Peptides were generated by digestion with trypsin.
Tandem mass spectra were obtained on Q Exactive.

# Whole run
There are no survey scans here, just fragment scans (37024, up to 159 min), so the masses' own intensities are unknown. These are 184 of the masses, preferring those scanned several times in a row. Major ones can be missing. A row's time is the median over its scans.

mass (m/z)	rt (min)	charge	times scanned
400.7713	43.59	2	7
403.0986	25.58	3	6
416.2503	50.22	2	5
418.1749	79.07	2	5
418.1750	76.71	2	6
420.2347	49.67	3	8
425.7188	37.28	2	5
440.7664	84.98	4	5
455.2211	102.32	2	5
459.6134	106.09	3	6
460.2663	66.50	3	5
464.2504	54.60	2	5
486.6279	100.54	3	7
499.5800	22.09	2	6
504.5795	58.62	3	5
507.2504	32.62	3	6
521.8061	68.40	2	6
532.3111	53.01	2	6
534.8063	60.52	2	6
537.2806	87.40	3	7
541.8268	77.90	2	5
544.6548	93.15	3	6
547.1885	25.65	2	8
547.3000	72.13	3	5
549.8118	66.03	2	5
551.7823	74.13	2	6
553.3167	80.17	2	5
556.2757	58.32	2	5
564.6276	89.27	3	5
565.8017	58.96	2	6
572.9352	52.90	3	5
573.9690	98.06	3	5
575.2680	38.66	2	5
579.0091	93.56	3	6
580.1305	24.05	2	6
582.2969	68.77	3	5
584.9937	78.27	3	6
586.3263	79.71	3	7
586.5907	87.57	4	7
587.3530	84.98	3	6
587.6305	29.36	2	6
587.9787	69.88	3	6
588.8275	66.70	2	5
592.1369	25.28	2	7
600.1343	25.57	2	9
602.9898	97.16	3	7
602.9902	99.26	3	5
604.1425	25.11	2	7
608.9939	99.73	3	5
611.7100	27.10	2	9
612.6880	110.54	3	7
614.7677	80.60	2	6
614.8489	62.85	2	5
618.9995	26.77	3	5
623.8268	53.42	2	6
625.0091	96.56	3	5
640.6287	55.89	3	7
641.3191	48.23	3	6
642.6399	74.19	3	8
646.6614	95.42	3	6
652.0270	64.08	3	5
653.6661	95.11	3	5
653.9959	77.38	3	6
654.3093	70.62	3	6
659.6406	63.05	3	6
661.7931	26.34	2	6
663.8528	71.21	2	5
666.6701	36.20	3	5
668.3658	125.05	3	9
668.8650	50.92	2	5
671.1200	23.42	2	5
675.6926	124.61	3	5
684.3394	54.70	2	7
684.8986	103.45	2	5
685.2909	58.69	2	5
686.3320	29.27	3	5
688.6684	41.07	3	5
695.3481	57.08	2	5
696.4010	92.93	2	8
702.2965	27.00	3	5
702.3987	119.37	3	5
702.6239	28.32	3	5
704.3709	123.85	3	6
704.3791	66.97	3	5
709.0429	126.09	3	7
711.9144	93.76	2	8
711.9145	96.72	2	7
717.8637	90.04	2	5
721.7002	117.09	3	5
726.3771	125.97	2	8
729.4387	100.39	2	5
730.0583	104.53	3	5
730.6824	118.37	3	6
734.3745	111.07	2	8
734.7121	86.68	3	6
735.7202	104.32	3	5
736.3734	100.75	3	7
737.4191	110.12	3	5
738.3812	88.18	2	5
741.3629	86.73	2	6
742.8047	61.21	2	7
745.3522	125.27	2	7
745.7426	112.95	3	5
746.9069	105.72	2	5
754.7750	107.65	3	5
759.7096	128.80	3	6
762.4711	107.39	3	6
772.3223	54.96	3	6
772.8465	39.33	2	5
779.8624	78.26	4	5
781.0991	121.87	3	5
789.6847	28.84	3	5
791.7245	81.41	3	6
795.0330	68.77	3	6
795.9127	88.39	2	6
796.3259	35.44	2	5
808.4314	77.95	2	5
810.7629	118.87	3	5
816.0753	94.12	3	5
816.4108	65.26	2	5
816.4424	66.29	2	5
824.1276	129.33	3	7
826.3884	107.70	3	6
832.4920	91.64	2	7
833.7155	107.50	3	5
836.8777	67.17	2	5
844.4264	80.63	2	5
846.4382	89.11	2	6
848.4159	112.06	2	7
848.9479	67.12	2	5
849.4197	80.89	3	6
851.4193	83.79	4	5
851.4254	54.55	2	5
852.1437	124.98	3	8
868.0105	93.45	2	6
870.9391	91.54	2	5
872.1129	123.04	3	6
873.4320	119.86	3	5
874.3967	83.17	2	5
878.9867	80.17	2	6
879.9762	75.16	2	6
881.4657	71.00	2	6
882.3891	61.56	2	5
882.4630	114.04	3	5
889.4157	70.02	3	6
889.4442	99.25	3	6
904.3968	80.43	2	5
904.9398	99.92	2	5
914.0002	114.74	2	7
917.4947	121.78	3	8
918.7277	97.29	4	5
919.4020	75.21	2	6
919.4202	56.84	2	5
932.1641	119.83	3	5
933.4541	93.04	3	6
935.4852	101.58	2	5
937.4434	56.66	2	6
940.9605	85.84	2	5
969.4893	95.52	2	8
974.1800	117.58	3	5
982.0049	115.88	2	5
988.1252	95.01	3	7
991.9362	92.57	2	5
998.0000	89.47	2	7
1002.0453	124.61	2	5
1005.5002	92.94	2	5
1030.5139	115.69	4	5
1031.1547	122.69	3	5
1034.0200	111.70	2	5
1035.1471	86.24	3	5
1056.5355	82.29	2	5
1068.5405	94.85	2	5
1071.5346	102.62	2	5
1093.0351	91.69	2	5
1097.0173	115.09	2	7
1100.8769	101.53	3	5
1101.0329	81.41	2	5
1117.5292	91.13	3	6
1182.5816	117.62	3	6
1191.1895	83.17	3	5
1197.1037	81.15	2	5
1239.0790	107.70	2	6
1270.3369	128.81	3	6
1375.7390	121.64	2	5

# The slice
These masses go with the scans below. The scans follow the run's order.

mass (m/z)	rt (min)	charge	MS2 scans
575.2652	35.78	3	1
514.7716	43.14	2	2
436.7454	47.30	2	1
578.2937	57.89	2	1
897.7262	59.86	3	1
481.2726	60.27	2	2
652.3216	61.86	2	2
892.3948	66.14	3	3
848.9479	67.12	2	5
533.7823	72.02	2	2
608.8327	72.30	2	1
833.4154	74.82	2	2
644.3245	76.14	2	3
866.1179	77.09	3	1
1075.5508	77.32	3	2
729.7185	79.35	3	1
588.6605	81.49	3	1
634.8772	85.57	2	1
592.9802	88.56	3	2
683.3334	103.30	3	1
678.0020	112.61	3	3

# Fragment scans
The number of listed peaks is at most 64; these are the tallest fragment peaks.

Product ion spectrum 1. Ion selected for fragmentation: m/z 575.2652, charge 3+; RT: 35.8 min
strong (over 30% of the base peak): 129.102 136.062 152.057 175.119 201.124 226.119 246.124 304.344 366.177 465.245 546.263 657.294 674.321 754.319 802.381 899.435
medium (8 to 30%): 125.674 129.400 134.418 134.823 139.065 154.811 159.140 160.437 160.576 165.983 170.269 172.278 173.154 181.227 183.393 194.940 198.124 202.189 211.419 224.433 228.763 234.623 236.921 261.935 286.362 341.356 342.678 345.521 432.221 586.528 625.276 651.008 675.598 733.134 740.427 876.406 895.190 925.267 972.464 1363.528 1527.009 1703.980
Proposed sequence: DLHVC(+57.02)EAPQQNQER
Confidence in the match: 99%
Other contenders: none close
Ions assigned: 175.119 -> y1, 201.124 -> a2, 366.177 -> b3, 432.221 -> y3, 465.245 -> b4, 546.263 -> y4, 625.276 -> b5, 657.294 -> y5-NH3, 674.321 -> y5, 754.319 -> b6, 802.381 -> y6, 899.435 -> y7

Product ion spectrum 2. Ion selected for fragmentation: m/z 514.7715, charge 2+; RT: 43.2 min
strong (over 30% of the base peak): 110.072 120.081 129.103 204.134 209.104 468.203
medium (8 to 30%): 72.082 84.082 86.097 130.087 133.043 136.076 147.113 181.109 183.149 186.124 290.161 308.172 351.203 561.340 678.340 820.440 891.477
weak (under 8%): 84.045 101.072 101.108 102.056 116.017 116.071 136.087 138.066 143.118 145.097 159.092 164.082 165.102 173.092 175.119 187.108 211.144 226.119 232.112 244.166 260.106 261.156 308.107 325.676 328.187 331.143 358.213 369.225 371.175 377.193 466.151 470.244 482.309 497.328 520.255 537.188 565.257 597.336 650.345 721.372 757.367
Proposed sequence: HAVC(+57.02)PIFGK
Confidence in the match: 99%
Other contenders: none close
Ions assigned: 72.082 -> imm. V, 84.082 -> imm. K-NH3, 86.097 -> imm. L/I, 101.108 -> imm. K, 110.072 -> imm. H, 120.081 -> imm. F, 129.103 -> y1-H2O, 130.087 -> y1-NH3, 133.043 -> imm. C(cam), 147.113 -> y1, 181.109 -> a2, 183.149 -> internal PI-CO, 186.124 -> y2-H2O, 187.108 -> y2-NH3, 204.134 -> y2, 209.104 -> b2, 211.144 -> internal PI, 232.112 -> internal VC(+57.02)-CO, 260.106 -> internal VC(+57.02), 290.161 -> b3-H2O, 308.172 -> b3, 331.143 -> internal AVC(+57.02), 351.203 -> y3, 358.213 -> internal PIF, 371.175 -> internal C(+57.02)PI, 468.203 -> b4, 470.244 -> internal VC(+57.02)PI, 561.340 -> y5, 565.257 -> b5, 650.345 -> a6, 678.340 -> b6, 721.372 -> y6, 820.440 -> y7, 891.477 -> y8

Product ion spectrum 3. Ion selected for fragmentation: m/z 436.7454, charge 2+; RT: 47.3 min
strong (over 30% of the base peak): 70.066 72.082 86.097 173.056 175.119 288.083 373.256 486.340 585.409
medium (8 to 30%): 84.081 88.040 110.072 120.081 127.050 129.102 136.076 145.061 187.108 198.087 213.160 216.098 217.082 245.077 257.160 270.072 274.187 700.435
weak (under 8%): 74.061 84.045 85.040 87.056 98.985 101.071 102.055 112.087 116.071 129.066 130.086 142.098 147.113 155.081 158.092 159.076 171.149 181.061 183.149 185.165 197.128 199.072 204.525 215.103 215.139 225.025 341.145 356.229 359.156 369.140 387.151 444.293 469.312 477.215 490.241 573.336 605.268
Proposed sequence: DGDVLVVR
Confidence in the match: 99%
Other contenders: none close
Ions assigned: 72.082 -> imm. V, 86.097 -> imm. L/I, 88.040 -> a1, 112.087 -> imm. R-NH3, 145.061 -> a2, 158.092 -> y1-NH3, 173.056 -> b2, 175.119 -> y1, 185.165 -> internal VL-CO, 187.108 -> internal DV-CO, 213.160 -> internal VL, 215.103 -> internal DV, 257.160 -> y2-NH3, 270.072 -> b3-H2O, 274.187 -> y2, 288.083 -> b3, 356.229 -> y3-NH3, 359.156 -> a4, 369.140 -> b4-H2O, 373.256 -> y3, 387.151 -> b4, 469.312 -> y4-NH3, 486.340 -> y4, 585.409 -> y5, 700.435 -> y6

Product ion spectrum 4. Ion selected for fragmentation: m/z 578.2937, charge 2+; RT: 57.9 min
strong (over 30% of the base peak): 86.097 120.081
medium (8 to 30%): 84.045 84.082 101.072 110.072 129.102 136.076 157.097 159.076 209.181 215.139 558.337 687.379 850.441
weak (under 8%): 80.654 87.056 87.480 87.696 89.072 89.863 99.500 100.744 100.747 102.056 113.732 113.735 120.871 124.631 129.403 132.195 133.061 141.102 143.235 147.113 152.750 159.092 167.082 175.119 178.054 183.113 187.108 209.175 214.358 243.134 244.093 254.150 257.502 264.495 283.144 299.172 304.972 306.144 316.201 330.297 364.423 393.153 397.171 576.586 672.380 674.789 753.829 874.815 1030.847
Proposed sequence: TGFYELQAAR
Confidence in the match: 75%
Other contenders: none close
Ions assigned: 84.045 -> imm. E-H2O, 86.097 -> imm. L/I, 101.072 -> imm. Q, 102.056 -> imm. E, 120.081 -> imm. F, 136.076 -> imm. Y, 159.076 -> b2, 175.119 -> y1, 215.139 -> internal EL-CO, 243.134 -> internal EL, 306.144 -> b3, 558.337 -> y5, 687.379 -> y6, 850.441 -> y7

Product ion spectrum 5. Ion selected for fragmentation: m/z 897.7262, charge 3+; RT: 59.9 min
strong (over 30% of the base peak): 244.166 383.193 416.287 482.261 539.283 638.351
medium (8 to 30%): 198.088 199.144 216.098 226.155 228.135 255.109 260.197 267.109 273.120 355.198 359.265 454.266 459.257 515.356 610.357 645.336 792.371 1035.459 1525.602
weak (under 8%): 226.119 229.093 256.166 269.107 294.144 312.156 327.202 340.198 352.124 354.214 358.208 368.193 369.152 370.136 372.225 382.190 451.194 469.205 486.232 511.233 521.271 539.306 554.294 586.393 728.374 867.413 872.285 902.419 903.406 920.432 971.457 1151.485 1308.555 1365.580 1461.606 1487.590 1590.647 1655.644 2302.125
Proposed sequence: GIGGTGNVLMHEC(+57.02)GGTDDQM(+15.99)WSQPK
Confidence in the match: 90%
Other contenders: none close
Ions assigned: 198.088 -> internal GGT-H2O, 216.098 -> internal GGT, 226.155 -> y2-H2O, 228.135 -> b3, 244.166 -> y2, 255.109 -> internal TGN-H2O, 273.120 -> internal TGN, 327.202 -> internal NVL, 354.214 -> y3-H2O, 355.198 -> y3-NH3, 368.193 -> b5-H2O, 372.225 -> y3, 382.190 -> internal LMH, 459.257 -> y4, 511.233 -> internal LMHE, 645.336 -> y5, 728.374 -> y6-CH4SO, 792.371 -> y6, 902.419 -> y7-H2O, 903.406 -> y7-NH3, 920.432 -> y7, 971.457 -> y8-CH4SO, 1035.459 -> y8, 1308.555 -> y11, 1365.580 -> y12, 1461.606 -> y13-CH4SO, 1525.602 -> y13, 1590.647 -> y14-CH4SO

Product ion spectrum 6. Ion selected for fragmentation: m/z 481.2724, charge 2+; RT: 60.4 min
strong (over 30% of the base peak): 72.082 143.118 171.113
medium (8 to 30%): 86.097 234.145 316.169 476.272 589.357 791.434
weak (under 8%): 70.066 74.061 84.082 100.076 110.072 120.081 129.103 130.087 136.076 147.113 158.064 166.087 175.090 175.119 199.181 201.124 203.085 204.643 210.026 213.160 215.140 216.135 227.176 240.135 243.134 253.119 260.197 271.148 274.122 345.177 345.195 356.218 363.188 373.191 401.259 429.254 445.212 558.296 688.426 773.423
Proposed sequence: AVCVLLESK
Confidence in the match: 99%
Other contenders: none close
Ions assigned: 72.082 -> imm. V, 84.082 -> imm. K-NH3, 86.097 -> imm. L/I, 129.103 -> y1-H2O, 130.087 -> y1-NH3, 143.118 -> a2, 147.113 -> y1, 171.113 -> b2, 175.090 -> internal VC-CO, 199.181 -> internal LL-CO, 203.085 -> internal VC, 213.160 -> internal VL, 215.140 -> internal LE-CO, 216.135 -> y2-H2O, 227.176 -> internal LL, 234.145 -> y2, 243.134 -> internal LE, 274.122 -> b3, 316.169 -> internal CVL, 345.177 -> y3-H2O, 345.195 -> a4, 356.218 -> internal LLE, 363.188 -> y3, 373.191 -> b4, 429.254 -> internal CVLL, 476.272 -> y4, 589.357 -> y5, 688.426 -> y6, 773.423 -> y7-H2O, 791.434 -> y7

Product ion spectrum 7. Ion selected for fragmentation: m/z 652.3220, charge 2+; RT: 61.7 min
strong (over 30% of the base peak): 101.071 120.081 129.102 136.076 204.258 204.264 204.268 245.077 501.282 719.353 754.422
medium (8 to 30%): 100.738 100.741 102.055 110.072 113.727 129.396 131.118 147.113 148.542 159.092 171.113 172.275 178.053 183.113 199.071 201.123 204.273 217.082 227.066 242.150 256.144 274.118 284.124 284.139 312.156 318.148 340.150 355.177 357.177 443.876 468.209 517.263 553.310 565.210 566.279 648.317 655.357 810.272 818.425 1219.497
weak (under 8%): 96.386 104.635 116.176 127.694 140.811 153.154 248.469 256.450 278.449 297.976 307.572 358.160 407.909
Proposed sequence: EDLQVAM(+15.99)PWAK
Confidence in the match: 99%
Other contenders: none close
Ions assigned: 101.071 -> imm. Q, 102.055 -> a1, 129.102 -> y1-H2O, 147.113 -> y1, 159.092 -> imm. W, 201.123 -> y2-NH3, 217.082 -> a2, 227.066 -> b2-H2O, 245.077 -> b2, 318.148 -> internal VAM(+15.99), 340.150 -> b3-H2O, 355.177 -> internal PWA, 357.177 -> internal DLQ, 358.160 -> b3, 468.209 -> b4-H2O, 501.282 -> y4, 648.317 -> y5, 655.357 -> y6-CH4SO, 719.353 -> y6, 754.422 -> y7-CH4SO, 818.425 -> y7

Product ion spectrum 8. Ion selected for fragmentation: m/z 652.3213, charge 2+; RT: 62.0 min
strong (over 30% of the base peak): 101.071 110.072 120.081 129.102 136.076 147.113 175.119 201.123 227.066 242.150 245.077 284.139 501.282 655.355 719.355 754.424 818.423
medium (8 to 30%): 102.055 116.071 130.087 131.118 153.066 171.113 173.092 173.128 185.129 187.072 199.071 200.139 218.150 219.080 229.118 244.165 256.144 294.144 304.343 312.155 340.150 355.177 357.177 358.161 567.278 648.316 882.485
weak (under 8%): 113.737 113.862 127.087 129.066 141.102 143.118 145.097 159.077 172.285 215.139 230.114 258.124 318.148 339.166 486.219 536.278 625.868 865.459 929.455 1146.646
The same precursor as scan 7 and at about the same time. The peaks in common include that scan's b2, b3, y1, y4, y5, y6 and y7.
Proposed sequence: EDLQVAM(+15.99)PWAK
Confidence in the match: 99%
Other contenders: none close
Ions assigned: 101.071 -> imm. Q, 102.055 -> a1, 129.102 -> y1-H2O, 130.087 -> y1-NH3, 143.118 -> internal VA-CO, 147.113 -> y1, 171.113 -> internal VA, 200.139 -> y2-H2O, 201.123 -> y2-NH3, 218.150 -> y2, 219.080 -> internal AM(+15.99), 227.066 -> b2-H2O, 229.118 -> internal DL, 242.150 -> internal LQ, 245.077 -> b2, 256.144 -> internal PW-CO, 258.124 -> internal WA, 284.139 -> internal PW, 318.148 -> internal VAM(+15.99), 340.150 -> b3-H2O, 355.177 -> internal PWA, 357.177 -> internal DLQ, 358.161 -> b3, 486.219 -> b4, 501.282 -> y4, 567.278 -> b5-H2O, 648.316 -> y5, 655.355 -> y6-CH4SO, 719.355 -> y6, 754.424 -> y7-CH4SO, 818.423 -> y7, 882.485 -> y8-CH4SO, 929.455 -> y8-NH3

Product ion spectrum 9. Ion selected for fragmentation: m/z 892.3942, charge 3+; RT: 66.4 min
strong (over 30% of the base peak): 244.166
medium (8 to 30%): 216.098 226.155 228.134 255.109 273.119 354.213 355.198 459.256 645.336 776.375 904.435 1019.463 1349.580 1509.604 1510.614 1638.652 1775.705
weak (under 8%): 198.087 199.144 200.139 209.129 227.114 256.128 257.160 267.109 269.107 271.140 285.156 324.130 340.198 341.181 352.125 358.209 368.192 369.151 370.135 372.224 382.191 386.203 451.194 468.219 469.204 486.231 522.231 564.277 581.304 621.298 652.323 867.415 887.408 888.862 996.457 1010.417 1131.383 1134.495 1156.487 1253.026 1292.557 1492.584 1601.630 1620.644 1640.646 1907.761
Relative to scan 5, this peptide measures about 16.00 Da lighter. Shared peaks include scan 5's b3, y2, y3, y4 and y5. Moved by the same mass: scan 5's y6 to 776.375, y7 to 904.435, y8 to 1019.463, y11 to 1292.557, y12 to 1349.580.
Proposed sequence: GIGGTGNVLMHEC(+57.02)GGTDDQMWSQPK
Confidence in the match: 99%
Other contenders: none close
Ions assigned: 198.087 -> internal SQ-H2O, 200.139 -> a3, 216.098 -> internal SQ, 226.155 -> y2-H2O, 228.134 -> b3, 244.166 -> y2, 255.109 -> internal TGN-H2O, 257.160 -> a4, 267.109 -> internal HE, 269.107 -> internal MH, 271.140 -> internal GNV, 273.119 -> internal TGN, 285.156 -> b4, 354.213 -> y3-H2O, 355.198 -> y3-NH3, 358.209 -> a5, 368.192 -> b5-H2O, 372.224 -> y3, 382.191 -> internal LMH, 386.203 -> b5, 459.256 -> y4, 645.336 -> y5, 776.375 -> y6, 887.408 -> y7-NH3, 904.435 -> y7, 1010.417 -> y17++, 1019.463 -> y8, 1134.495 -> y9, 1253.026 -> y23++, 1292.557 -> y11, 1349.580 -> y12, 1492.584 -> y13-NH3, 1509.604 -> y13, 1510.614 -> y13 13C, 1620.644 -> y14-H2O, 1638.652 -> y14, 1775.705 -> y15

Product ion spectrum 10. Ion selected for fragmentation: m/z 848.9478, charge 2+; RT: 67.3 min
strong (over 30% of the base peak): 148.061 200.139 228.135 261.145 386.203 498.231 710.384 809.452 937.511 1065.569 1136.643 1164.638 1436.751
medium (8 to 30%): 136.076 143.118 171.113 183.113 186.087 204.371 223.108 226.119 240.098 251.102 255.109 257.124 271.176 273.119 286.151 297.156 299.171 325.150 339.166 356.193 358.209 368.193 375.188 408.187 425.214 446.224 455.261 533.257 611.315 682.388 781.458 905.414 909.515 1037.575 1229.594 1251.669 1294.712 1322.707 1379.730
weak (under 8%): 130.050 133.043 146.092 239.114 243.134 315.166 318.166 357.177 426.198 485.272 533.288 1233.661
Proposed sequence: REPDLVVQQVSAGGLE
Confidence in the match: 99%
Other contenders: none close
Ions assigned: 130.050 -> y1-H2O, 143.118 -> internal GL-CO, 148.061 -> y1, 171.113 -> internal GL, 186.087 -> internal AGG, 200.139 -> internal VQ-CO, 228.135 -> internal VQ, 243.134 -> y2-H2O, 257.124 -> internal QQ, 261.145 -> y2, 273.119 -> internal SAGG, 286.151 -> b2, 297.156 -> internal QVS-H2O, 299.171 -> internal AGGL, 315.166 -> internal QVS, 318.166 -> y3, 356.193 -> internal VQQ, 357.177 -> y4-H2O, 375.188 -> y4, 386.203 -> internal QVSA, 446.224 -> y5, 455.261 -> internal VVQQ, 498.231 -> b4, 533.257 -> y6, 533.288 -> b9++, 611.315 -> b5, 682.388 -> a6, 710.384 -> b6, 781.458 -> a7, 809.452 -> b7, 909.515 -> a8, 937.511 -> b8, 1037.575 -> a9, 1065.569 -> b9, 1136.643 -> a10, 1164.638 -> b10, 1233.661 -> b11-H2O, 1251.669 -> b11, 1294.712 -> a12, 1322.707 -> b12, 1379.730 -> b13, 1436.751 -> b14

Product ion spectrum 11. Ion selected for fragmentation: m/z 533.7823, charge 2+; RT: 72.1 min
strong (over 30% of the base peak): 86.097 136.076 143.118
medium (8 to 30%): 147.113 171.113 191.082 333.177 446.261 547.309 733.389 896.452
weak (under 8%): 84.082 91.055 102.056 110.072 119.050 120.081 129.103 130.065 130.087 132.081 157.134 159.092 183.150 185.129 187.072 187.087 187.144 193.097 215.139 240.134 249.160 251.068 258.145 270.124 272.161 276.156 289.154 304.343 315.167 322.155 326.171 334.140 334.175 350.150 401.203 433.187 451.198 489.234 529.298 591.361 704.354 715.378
Proposed sequence: GLYWTLGEK
Confidence in the match: 99%
Other contenders: none close
Ions assigned: 84.082 -> imm. K-NH3, 86.097 -> imm. L/I, 102.056 -> imm. E, 129.103 -> y1-H2O, 130.087 -> y1-NH3, 136.076 -> imm. Y, 143.118 -> a2, 147.113 -> y1, 159.092 -> imm. W, 171.113 -> b2, 187.072 -> internal GE, 187.144 -> internal TL-CO, 215.139 -> internal TL, 258.145 -> y2-H2O, 272.161 -> internal TLG, 276.156 -> y2, 315.167 -> y3-H2O, 322.155 -> internal YW-CO, 333.177 -> y3, 334.175 -> b3, 350.150 -> internal YW, 401.203 -> internal TLGE, 433.187 -> internal YWT-H2O, 446.261 -> y4, 451.198 -> internal YWT, 529.298 -> y5-H2O, 547.309 -> y5, 715.378 -> y6-H2O, 733.389 -> y6, 896.452 -> y7

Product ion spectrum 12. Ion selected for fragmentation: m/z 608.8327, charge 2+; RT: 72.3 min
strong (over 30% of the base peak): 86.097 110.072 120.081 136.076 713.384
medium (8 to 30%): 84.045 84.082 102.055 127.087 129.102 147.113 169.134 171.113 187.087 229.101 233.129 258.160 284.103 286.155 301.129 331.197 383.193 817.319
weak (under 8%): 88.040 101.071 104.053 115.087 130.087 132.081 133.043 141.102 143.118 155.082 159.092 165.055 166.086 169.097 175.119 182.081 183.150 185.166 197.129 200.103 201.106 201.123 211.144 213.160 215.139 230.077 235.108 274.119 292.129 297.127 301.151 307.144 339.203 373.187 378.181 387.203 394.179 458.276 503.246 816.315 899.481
Proposed sequence: LGFSVPLGDPSK
Confidence in the match: 99%
Other contenders: none close
Ions assigned: 84.082 -> imm. K-NH3, 86.097 -> imm. L/I, 88.040 -> imm. D, 120.081 -> imm. F, 129.102 -> y1-H2O, 130.087 -> y1-NH3, 143.118 -> a2, 147.113 -> y1, 171.113 -> b2, 274.119 -> internal GFS-H2O, 292.129 -> internal GFS, 331.197 -> y3, 383.193 -> internal PLGD, 387.203 -> b4-H2O, 503.246 -> y5, 713.384 -> y7, 899.481 -> y9

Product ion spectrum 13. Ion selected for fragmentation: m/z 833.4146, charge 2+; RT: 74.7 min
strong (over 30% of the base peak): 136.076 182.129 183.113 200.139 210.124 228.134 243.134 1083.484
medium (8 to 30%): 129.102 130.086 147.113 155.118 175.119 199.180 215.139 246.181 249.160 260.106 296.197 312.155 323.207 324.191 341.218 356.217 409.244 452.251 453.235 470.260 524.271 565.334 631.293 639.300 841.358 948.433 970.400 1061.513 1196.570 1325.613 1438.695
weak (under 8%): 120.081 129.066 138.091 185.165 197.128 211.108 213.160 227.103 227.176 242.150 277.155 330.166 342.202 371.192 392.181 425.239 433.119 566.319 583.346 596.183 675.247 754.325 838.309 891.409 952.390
Proposed sequence: QVIEILESDDDYVK
Confidence in the match: 99%
Other contenders: none close
Ions assigned: 129.102 -> y1-H2O, 130.086 -> y1-NH3, 136.076 -> imm. Y, 147.113 -> y1, 185.165 -> internal VI-CO, 199.180 -> internal IL-CO, 200.139 -> a2, 210.124 -> b2-H2O, 211.108 -> b2-NH3, 213.160 -> internal VI, 215.139 -> internal IE-CO, 227.176 -> internal IL, 228.134 -> b2, 243.134 -> internal IE, 246.181 -> y2, 312.155 -> internal LES-H2O, 323.207 -> b3-H2O, 324.191 -> b3-NH3, 330.166 -> internal LES, 341.218 -> b3, 342.202 -> internal VIE, 356.217 -> internal IEI, 409.244 -> y3, 433.119 -> internal SDDD, 452.251 -> b4-H2O, 453.235 -> b4-NH3, 470.260 -> b4, 524.271 -> y4, 565.334 -> b5-H2O, 566.319 -> b5-NH3, 583.346 -> b5, 639.300 -> y5, 754.325 -> y6, 841.358 -> y7, 952.390 -> y8-H2O, 970.400 -> y8, 1083.484 -> y9, 1196.570 -> y10, 1325.613 -> y11, 1438.695 -> y12
Probable second peptide in the scan: YLDTLIGPYPEEEK/2 at m/z 833.91, with 277.155 -> b2, 392.181 -> b3, 631.293 -> y5, 891.409 -> y7, 948.433 -> y8, 1061.513 -> y9

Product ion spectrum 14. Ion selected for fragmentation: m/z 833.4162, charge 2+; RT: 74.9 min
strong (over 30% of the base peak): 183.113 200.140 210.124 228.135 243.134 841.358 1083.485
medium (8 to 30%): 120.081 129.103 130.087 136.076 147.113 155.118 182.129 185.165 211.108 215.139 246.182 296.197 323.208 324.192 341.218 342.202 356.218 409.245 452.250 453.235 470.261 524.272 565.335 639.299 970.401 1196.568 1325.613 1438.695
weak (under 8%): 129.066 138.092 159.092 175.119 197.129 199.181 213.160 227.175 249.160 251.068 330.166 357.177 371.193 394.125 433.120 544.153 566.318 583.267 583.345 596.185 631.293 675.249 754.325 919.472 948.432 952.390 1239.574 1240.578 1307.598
The same precursor as scan 13 and at about the same time. Shared peaks include scan 13's y5, y6, y7, y8, y9, y10, y11 and y12.
Proposed sequence: QVIEILESDDDYVK
Confidence in the match: 99%
Other contenders: none close
Ions assigned: 129.103 -> y1-H2O, 130.087 -> y1-NH3, 136.076 -> imm. Y, 147.113 -> y1, 185.165 -> internal VI-CO, 199.181 -> internal IL-CO, 200.140 -> a2, 210.124 -> b2-H2O, 211.108 -> b2-NH3, 213.160 -> internal VI, 215.139 -> internal IE-CO, 227.175 -> internal IL, 228.135 -> b2, 243.134 -> internal IE, 246.182 -> y2, 323.208 -> b3-H2O, 324.192 -> b3-NH3, 330.166 -> internal LES, 341.218 -> b3, 342.202 -> internal VIE, 356.218 -> internal IEI, 394.125 -> internal DDY, 409.245 -> y3, 433.120 -> internal SDDD, 452.250 -> b4-H2O, 453.235 -> b4-NH3, 470.261 -> b4, 524.272 -> y4, 565.335 -> b5-H2O, 566.318 -> b5-NH3, 583.345 -> b5, 639.299 -> y5, 754.325 -> y6, 841.358 -> y7, 952.390 -> y8-H2O, 970.401 -> y8, 1083.485 -> y9, 1196.568 -> y10, 1239.574 -> b11-H2O, 1307.598 -> y11-H2O, 1325.613 -> y11, 1438.695 -> y12

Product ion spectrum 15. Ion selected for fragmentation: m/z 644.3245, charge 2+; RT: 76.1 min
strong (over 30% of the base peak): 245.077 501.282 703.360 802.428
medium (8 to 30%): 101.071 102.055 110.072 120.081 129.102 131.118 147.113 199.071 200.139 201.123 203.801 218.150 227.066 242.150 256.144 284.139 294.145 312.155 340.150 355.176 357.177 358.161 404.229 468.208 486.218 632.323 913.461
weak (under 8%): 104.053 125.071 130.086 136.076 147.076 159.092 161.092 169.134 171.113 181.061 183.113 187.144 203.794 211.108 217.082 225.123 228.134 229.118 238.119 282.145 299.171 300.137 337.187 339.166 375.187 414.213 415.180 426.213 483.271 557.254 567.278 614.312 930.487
Against scan 8, this peptide measures about 15.99 Da lighter. Recurring here: that scan's b2, b3, b4, y1, y2 and y4. Moved by the same mass: that scan's y5 to 632.323, y6 to 703.360, y7 to 802.428.
Proposed sequence: EDLQVAMPWAK
Confidence in the match: 99%
Other contenders: none close
Ions assigned: 101.071 -> imm. Q, 102.055 -> a1, 104.053 -> imm. M, 129.102 -> y1-H2O, 130.086 -> y1-NH3, 147.113 -> y1, 159.092 -> imm. W, 171.113 -> internal VA, 200.139 -> y2-H2O, 201.123 -> y2-NH3, 217.082 -> a2, 218.150 -> y2, 227.066 -> b2-H2O, 228.134 -> internal QV, 229.118 -> internal DL, 242.150 -> internal LQ, 245.077 -> b2, 256.144 -> internal PW-CO, 284.139 -> internal PW, 299.171 -> internal QVA, 300.137 -> internal AMP, 340.150 -> b3-H2O, 355.176 -> internal PWA, 357.177 -> internal DLQ, 358.161 -> b3, 404.229 -> y3, 415.180 -> internal MPW, 468.208 -> b4-H2O, 483.271 -> y4-H2O, 486.218 -> b4, 501.282 -> y4, 567.278 -> b5-H2O, 632.323 -> y5, 703.360 -> y6, 802.428 -> y7, 913.461 -> y8-NH3, 930.487 -> y8

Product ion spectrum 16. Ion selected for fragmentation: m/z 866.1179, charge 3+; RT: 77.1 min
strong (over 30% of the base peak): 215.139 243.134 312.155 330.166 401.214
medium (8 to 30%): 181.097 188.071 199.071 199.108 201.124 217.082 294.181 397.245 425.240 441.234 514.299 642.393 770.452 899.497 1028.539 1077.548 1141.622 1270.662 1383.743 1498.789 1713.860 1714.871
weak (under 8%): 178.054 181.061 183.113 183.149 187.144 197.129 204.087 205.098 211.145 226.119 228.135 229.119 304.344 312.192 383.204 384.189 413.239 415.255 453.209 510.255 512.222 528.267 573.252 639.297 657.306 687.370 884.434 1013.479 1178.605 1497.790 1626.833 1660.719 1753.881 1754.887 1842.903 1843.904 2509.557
Proposed sequence: IESLPTLESENLEIEEQKLPER
Confidence in the match: 99%
Other contenders: none close
Ions assigned: 181.097 -> internal PT-H2O, 183.113 -> internal SL-H2O, 183.149 -> internal LP-CO, 199.071 -> internal ES-H2O, 199.108 -> internal PT, 201.124 -> internal SL, 211.145 -> internal LP, 215.139 -> a2, 217.082 -> internal ES, 228.135 -> internal NL, 243.134 -> b2, 294.181 -> internal LPT-H2O, 312.155 -> b3-H2O, 312.192 -> internal LPT, 330.166 -> b3, 383.204 -> y3-H2O, 384.189 -> y3-NH3, 401.214 -> y3, 425.240 -> b4-H2O, 441.234 -> internal PTLE, 514.299 -> y4, 528.267 -> internal PTLES, 642.393 -> y5, 657.306 -> internal PTLESE, 770.452 -> y6, 899.497 -> y7, 1028.539 -> y8, 1077.548 -> y18++, 1141.622 -> y9, 1270.662 -> y10, 1383.743 -> y11, 1497.790 -> y12, 1498.789 -> y12 13C, 1626.833 -> y13, 1713.860 -> y14, 1714.871 -> y14 13C, 1842.903 -> y15, 1843.904 -> y15 13C

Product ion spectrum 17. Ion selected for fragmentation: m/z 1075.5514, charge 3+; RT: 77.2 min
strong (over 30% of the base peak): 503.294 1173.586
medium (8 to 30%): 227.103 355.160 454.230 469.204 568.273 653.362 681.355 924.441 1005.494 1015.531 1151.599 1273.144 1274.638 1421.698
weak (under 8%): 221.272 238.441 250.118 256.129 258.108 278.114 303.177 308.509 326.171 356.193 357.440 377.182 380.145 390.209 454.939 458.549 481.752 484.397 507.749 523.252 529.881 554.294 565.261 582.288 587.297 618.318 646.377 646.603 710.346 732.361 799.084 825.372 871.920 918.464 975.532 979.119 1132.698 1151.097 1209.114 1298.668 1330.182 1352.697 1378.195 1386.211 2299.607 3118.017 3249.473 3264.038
Proposed sequence: VPEQNLQDIASRPQNIFTPASSVNDLSQR
Confidence in the match: 99%
Other contenders: none close
Ions assigned: 227.103 -> internal PE, 256.129 -> internal PAS, 258.108 -> internal EQ, 303.177 -> y2, 326.171 -> b3, 355.160 -> internal PEQ, 356.193 -> internal QNL, 390.209 -> y3, 454.230 -> b4, 469.204 -> internal PEQN, 503.294 -> y4, 568.273 -> b5, 582.288 -> internal PEQNL, 587.297 -> y11++, 618.318 -> y5, 653.362 -> a6, 681.355 -> b6, 710.346 -> internal PEQNLQ, 732.361 -> y6, 918.464 -> y8, 924.441 -> b8, 1005.494 -> y9, 1015.531 -> y18++, 1151.097 -> y21++, 1151.599 -> y21++ 13C, 1173.586 -> y11, 1274.638 -> y12, 1386.211 -> y25++, 1421.698 -> y13

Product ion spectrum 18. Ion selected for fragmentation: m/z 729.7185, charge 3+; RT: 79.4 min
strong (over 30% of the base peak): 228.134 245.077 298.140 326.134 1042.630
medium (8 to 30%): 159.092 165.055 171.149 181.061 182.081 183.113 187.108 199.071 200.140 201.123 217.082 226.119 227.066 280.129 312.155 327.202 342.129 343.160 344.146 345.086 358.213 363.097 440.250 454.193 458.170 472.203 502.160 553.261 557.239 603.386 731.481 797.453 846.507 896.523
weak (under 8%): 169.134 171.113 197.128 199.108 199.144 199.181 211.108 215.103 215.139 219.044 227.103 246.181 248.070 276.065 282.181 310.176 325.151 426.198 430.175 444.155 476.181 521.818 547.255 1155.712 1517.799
Proposed sequence: none found

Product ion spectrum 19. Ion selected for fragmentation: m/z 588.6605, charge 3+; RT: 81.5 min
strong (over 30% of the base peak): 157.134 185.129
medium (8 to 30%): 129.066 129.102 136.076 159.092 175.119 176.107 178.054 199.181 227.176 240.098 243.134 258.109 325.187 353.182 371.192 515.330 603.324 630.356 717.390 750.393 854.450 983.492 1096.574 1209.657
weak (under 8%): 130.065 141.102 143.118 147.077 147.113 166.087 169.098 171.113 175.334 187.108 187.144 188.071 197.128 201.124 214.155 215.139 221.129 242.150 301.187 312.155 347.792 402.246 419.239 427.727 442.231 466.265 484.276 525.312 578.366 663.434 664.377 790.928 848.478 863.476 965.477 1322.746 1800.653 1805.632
Proposed sequence: AIEQIILEHSDILNR
Confidence in the match: 99%
Other contenders: none close
Ions assigned: 157.134 -> a2, 175.119 -> y1, 185.129 -> b2, 199.181 -> internal II-CO, 214.155 -> internal QI-CO, 215.139 -> internal IE-CO, 227.176 -> internal II, 240.098 -> internal EQ-H2O, 242.150 -> internal QI, 243.134 -> internal IE, 258.109 -> internal EQ, 353.182 -> internal IEQ-H2O, 371.192 -> internal IEQ, 402.246 -> y3, 427.727 -> y7++, 442.231 -> b4, 484.276 -> y12+++, 515.330 -> y4, 630.356 -> y5, 717.390 -> y6, 854.450 -> y7, 965.477 -> y8-H2O, 983.492 -> y8, 1096.574 -> y9, 1209.657 -> y10, 1322.746 -> y11

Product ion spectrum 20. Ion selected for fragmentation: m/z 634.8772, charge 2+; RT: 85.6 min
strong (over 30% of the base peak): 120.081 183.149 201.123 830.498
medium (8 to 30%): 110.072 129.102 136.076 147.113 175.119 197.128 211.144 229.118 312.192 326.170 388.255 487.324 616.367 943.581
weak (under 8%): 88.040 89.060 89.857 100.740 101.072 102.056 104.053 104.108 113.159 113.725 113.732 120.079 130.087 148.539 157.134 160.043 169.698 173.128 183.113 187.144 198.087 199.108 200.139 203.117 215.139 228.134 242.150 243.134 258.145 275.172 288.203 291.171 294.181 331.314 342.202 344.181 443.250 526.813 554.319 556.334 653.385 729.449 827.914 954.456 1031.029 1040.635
Proposed sequence: DLPITLEVLQK
Confidence in the match: 99%
Other contenders: none close
Ions assigned: 88.040 -> a1, 101.072 -> imm. Q, 102.056 -> imm. E, 129.102 -> y1-H2O, 130.087 -> y1-NH3, 147.113 -> y1, 201.123 -> a2, 229.118 -> b2, 258.145 -> y2-NH3, 275.172 -> y2, 294.181 -> internal PIT-H2O, 312.192 -> internal PIT, 326.170 -> b3, 342.202 -> internal LEV, 344.181 -> internal TLE, 388.255 -> y3, 443.250 -> internal TLEV, 487.324 -> y4, 554.319 -> internal PITLE, 616.367 -> y5, 653.385 -> b6, 729.449 -> y6, 830.498 -> y7, 943.581 -> y8, 1040.635 -> y9

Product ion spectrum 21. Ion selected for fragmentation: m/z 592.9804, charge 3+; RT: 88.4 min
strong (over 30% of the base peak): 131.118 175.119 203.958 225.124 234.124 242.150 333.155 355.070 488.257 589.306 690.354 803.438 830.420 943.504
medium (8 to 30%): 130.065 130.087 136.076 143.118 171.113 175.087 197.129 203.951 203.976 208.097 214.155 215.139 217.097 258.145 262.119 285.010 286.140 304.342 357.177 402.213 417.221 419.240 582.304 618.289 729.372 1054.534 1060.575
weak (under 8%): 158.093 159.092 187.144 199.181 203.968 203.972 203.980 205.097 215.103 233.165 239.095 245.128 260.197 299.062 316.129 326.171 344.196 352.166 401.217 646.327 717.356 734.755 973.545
Proposed sequence: NFAVDAVSGLITTANQR
Confidence in the match: 99%
Other contenders: none close
Ions assigned: 158.093 -> y1-NH3, 175.119 -> y1, 234.124 -> a2, 258.145 -> internal AVS, 262.119 -> b2, 286.140 -> internal AVD, 316.129 -> b3-NH3, 333.155 -> b3, 357.177 -> internal AVDA, 417.221 -> y3, 488.257 -> y4, 589.306 -> y5, 618.289 -> b6, 690.354 -> y6, 717.356 -> b7, 803.438 -> y7, 973.545 -> y9, 1060.575 -> y10

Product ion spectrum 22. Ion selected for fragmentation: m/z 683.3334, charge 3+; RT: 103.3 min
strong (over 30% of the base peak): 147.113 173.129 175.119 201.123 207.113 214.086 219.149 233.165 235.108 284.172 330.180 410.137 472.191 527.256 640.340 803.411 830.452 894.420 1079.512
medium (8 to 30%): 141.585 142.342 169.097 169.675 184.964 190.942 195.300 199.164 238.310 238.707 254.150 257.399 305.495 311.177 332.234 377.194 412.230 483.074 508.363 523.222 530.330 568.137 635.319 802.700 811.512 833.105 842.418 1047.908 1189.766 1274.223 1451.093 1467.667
Proposed sequence: ISFVDFM(+15.99)LFEYLDQHK
Confidence in the match: 99%
Other contenders: none close
Ions assigned: 147.113 -> y1, 173.129 -> a2, 201.123 -> b2, 284.172 -> y2, 330.180 -> b3-H2O, 410.137 -> internal DFM(+15.99), 412.230 -> y3, 523.222 -> internal DFM(+15.99)L, 527.256 -> y4, 640.340 -> y5, 803.411 -> y6, 1079.512 -> y8

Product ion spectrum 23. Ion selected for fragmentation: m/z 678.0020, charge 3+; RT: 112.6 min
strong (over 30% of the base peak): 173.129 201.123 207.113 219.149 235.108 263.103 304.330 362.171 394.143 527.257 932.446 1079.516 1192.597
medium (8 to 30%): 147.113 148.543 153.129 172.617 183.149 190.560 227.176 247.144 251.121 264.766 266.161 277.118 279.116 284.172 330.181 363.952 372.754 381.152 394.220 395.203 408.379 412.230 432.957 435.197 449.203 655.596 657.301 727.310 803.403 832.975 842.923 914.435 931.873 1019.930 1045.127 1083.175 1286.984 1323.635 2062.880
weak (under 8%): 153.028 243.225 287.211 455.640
Relative to scan 22, this peptide measures about 15.99 Da lighter. Recurring here: scan 22's b2, y1, y2, y3, y4, y6 and y8.
Proposed sequence: ISFVDFMLFEYLDQHK
Confidence in the match: 99%
Other contenders: none close
Ions assigned: 147.113 -> y1, 173.129 -> a2, 201.123 -> b2, 266.161 -> y2-H2O, 284.172 -> y2, 330.181 -> b3-H2O, 362.171 -> internal FVD, 381.152 -> internal DQH, 394.143 -> internal DFM, 394.220 -> y3-H2O, 395.203 -> y3-NH3, 412.230 -> y3, 449.203 -> internal SFVD, 527.257 -> y4, 803.403 -> y6, 914.435 -> y7-H2O, 932.446 -> y7, 1079.516 -> y8, 1192.597 -> y9, 1323.635 -> y10

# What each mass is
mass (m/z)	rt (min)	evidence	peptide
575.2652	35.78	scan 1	DLHVC(+57.02)EAPQQNQER
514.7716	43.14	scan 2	HAVC(+57.02)PIFGK
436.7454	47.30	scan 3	DGDVLVVR
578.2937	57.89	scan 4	TGFYELQAAR (uncertain)
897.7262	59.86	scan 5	GIGGTGNVLMHEC(+57.02)GGTDDQM(+15.99)WSQPK
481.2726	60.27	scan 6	AVCVLLESK
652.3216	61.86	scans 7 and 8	EDLQVAM(+15.99)PWAK
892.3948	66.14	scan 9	GIGGTGNVLMHEC(+57.02)GGTDDQMWSQPK
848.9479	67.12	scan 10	REPDLVVQQVSAGGLE
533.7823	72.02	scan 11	GLYWTLGEK
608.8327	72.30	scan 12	LGFSVPLGDPSK
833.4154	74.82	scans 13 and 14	QVIEILESDDDYVK
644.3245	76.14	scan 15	EDLQVAMPWAK
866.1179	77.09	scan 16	IESLPTLESENLEIEEQKLPER
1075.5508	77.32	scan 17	VPEQNLQDIASRPQNIFTPASSVNDLSQR
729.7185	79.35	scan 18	not assigned
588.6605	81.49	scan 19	AIEQIILEHSDILNR
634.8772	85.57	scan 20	DLPITLEVLQK
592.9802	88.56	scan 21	NFAVDAVSGLITTANQR
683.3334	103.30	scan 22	ISFVDFM(+15.99)LFEYLDQHK
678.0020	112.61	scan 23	ISFVDFMLFEYLDQHK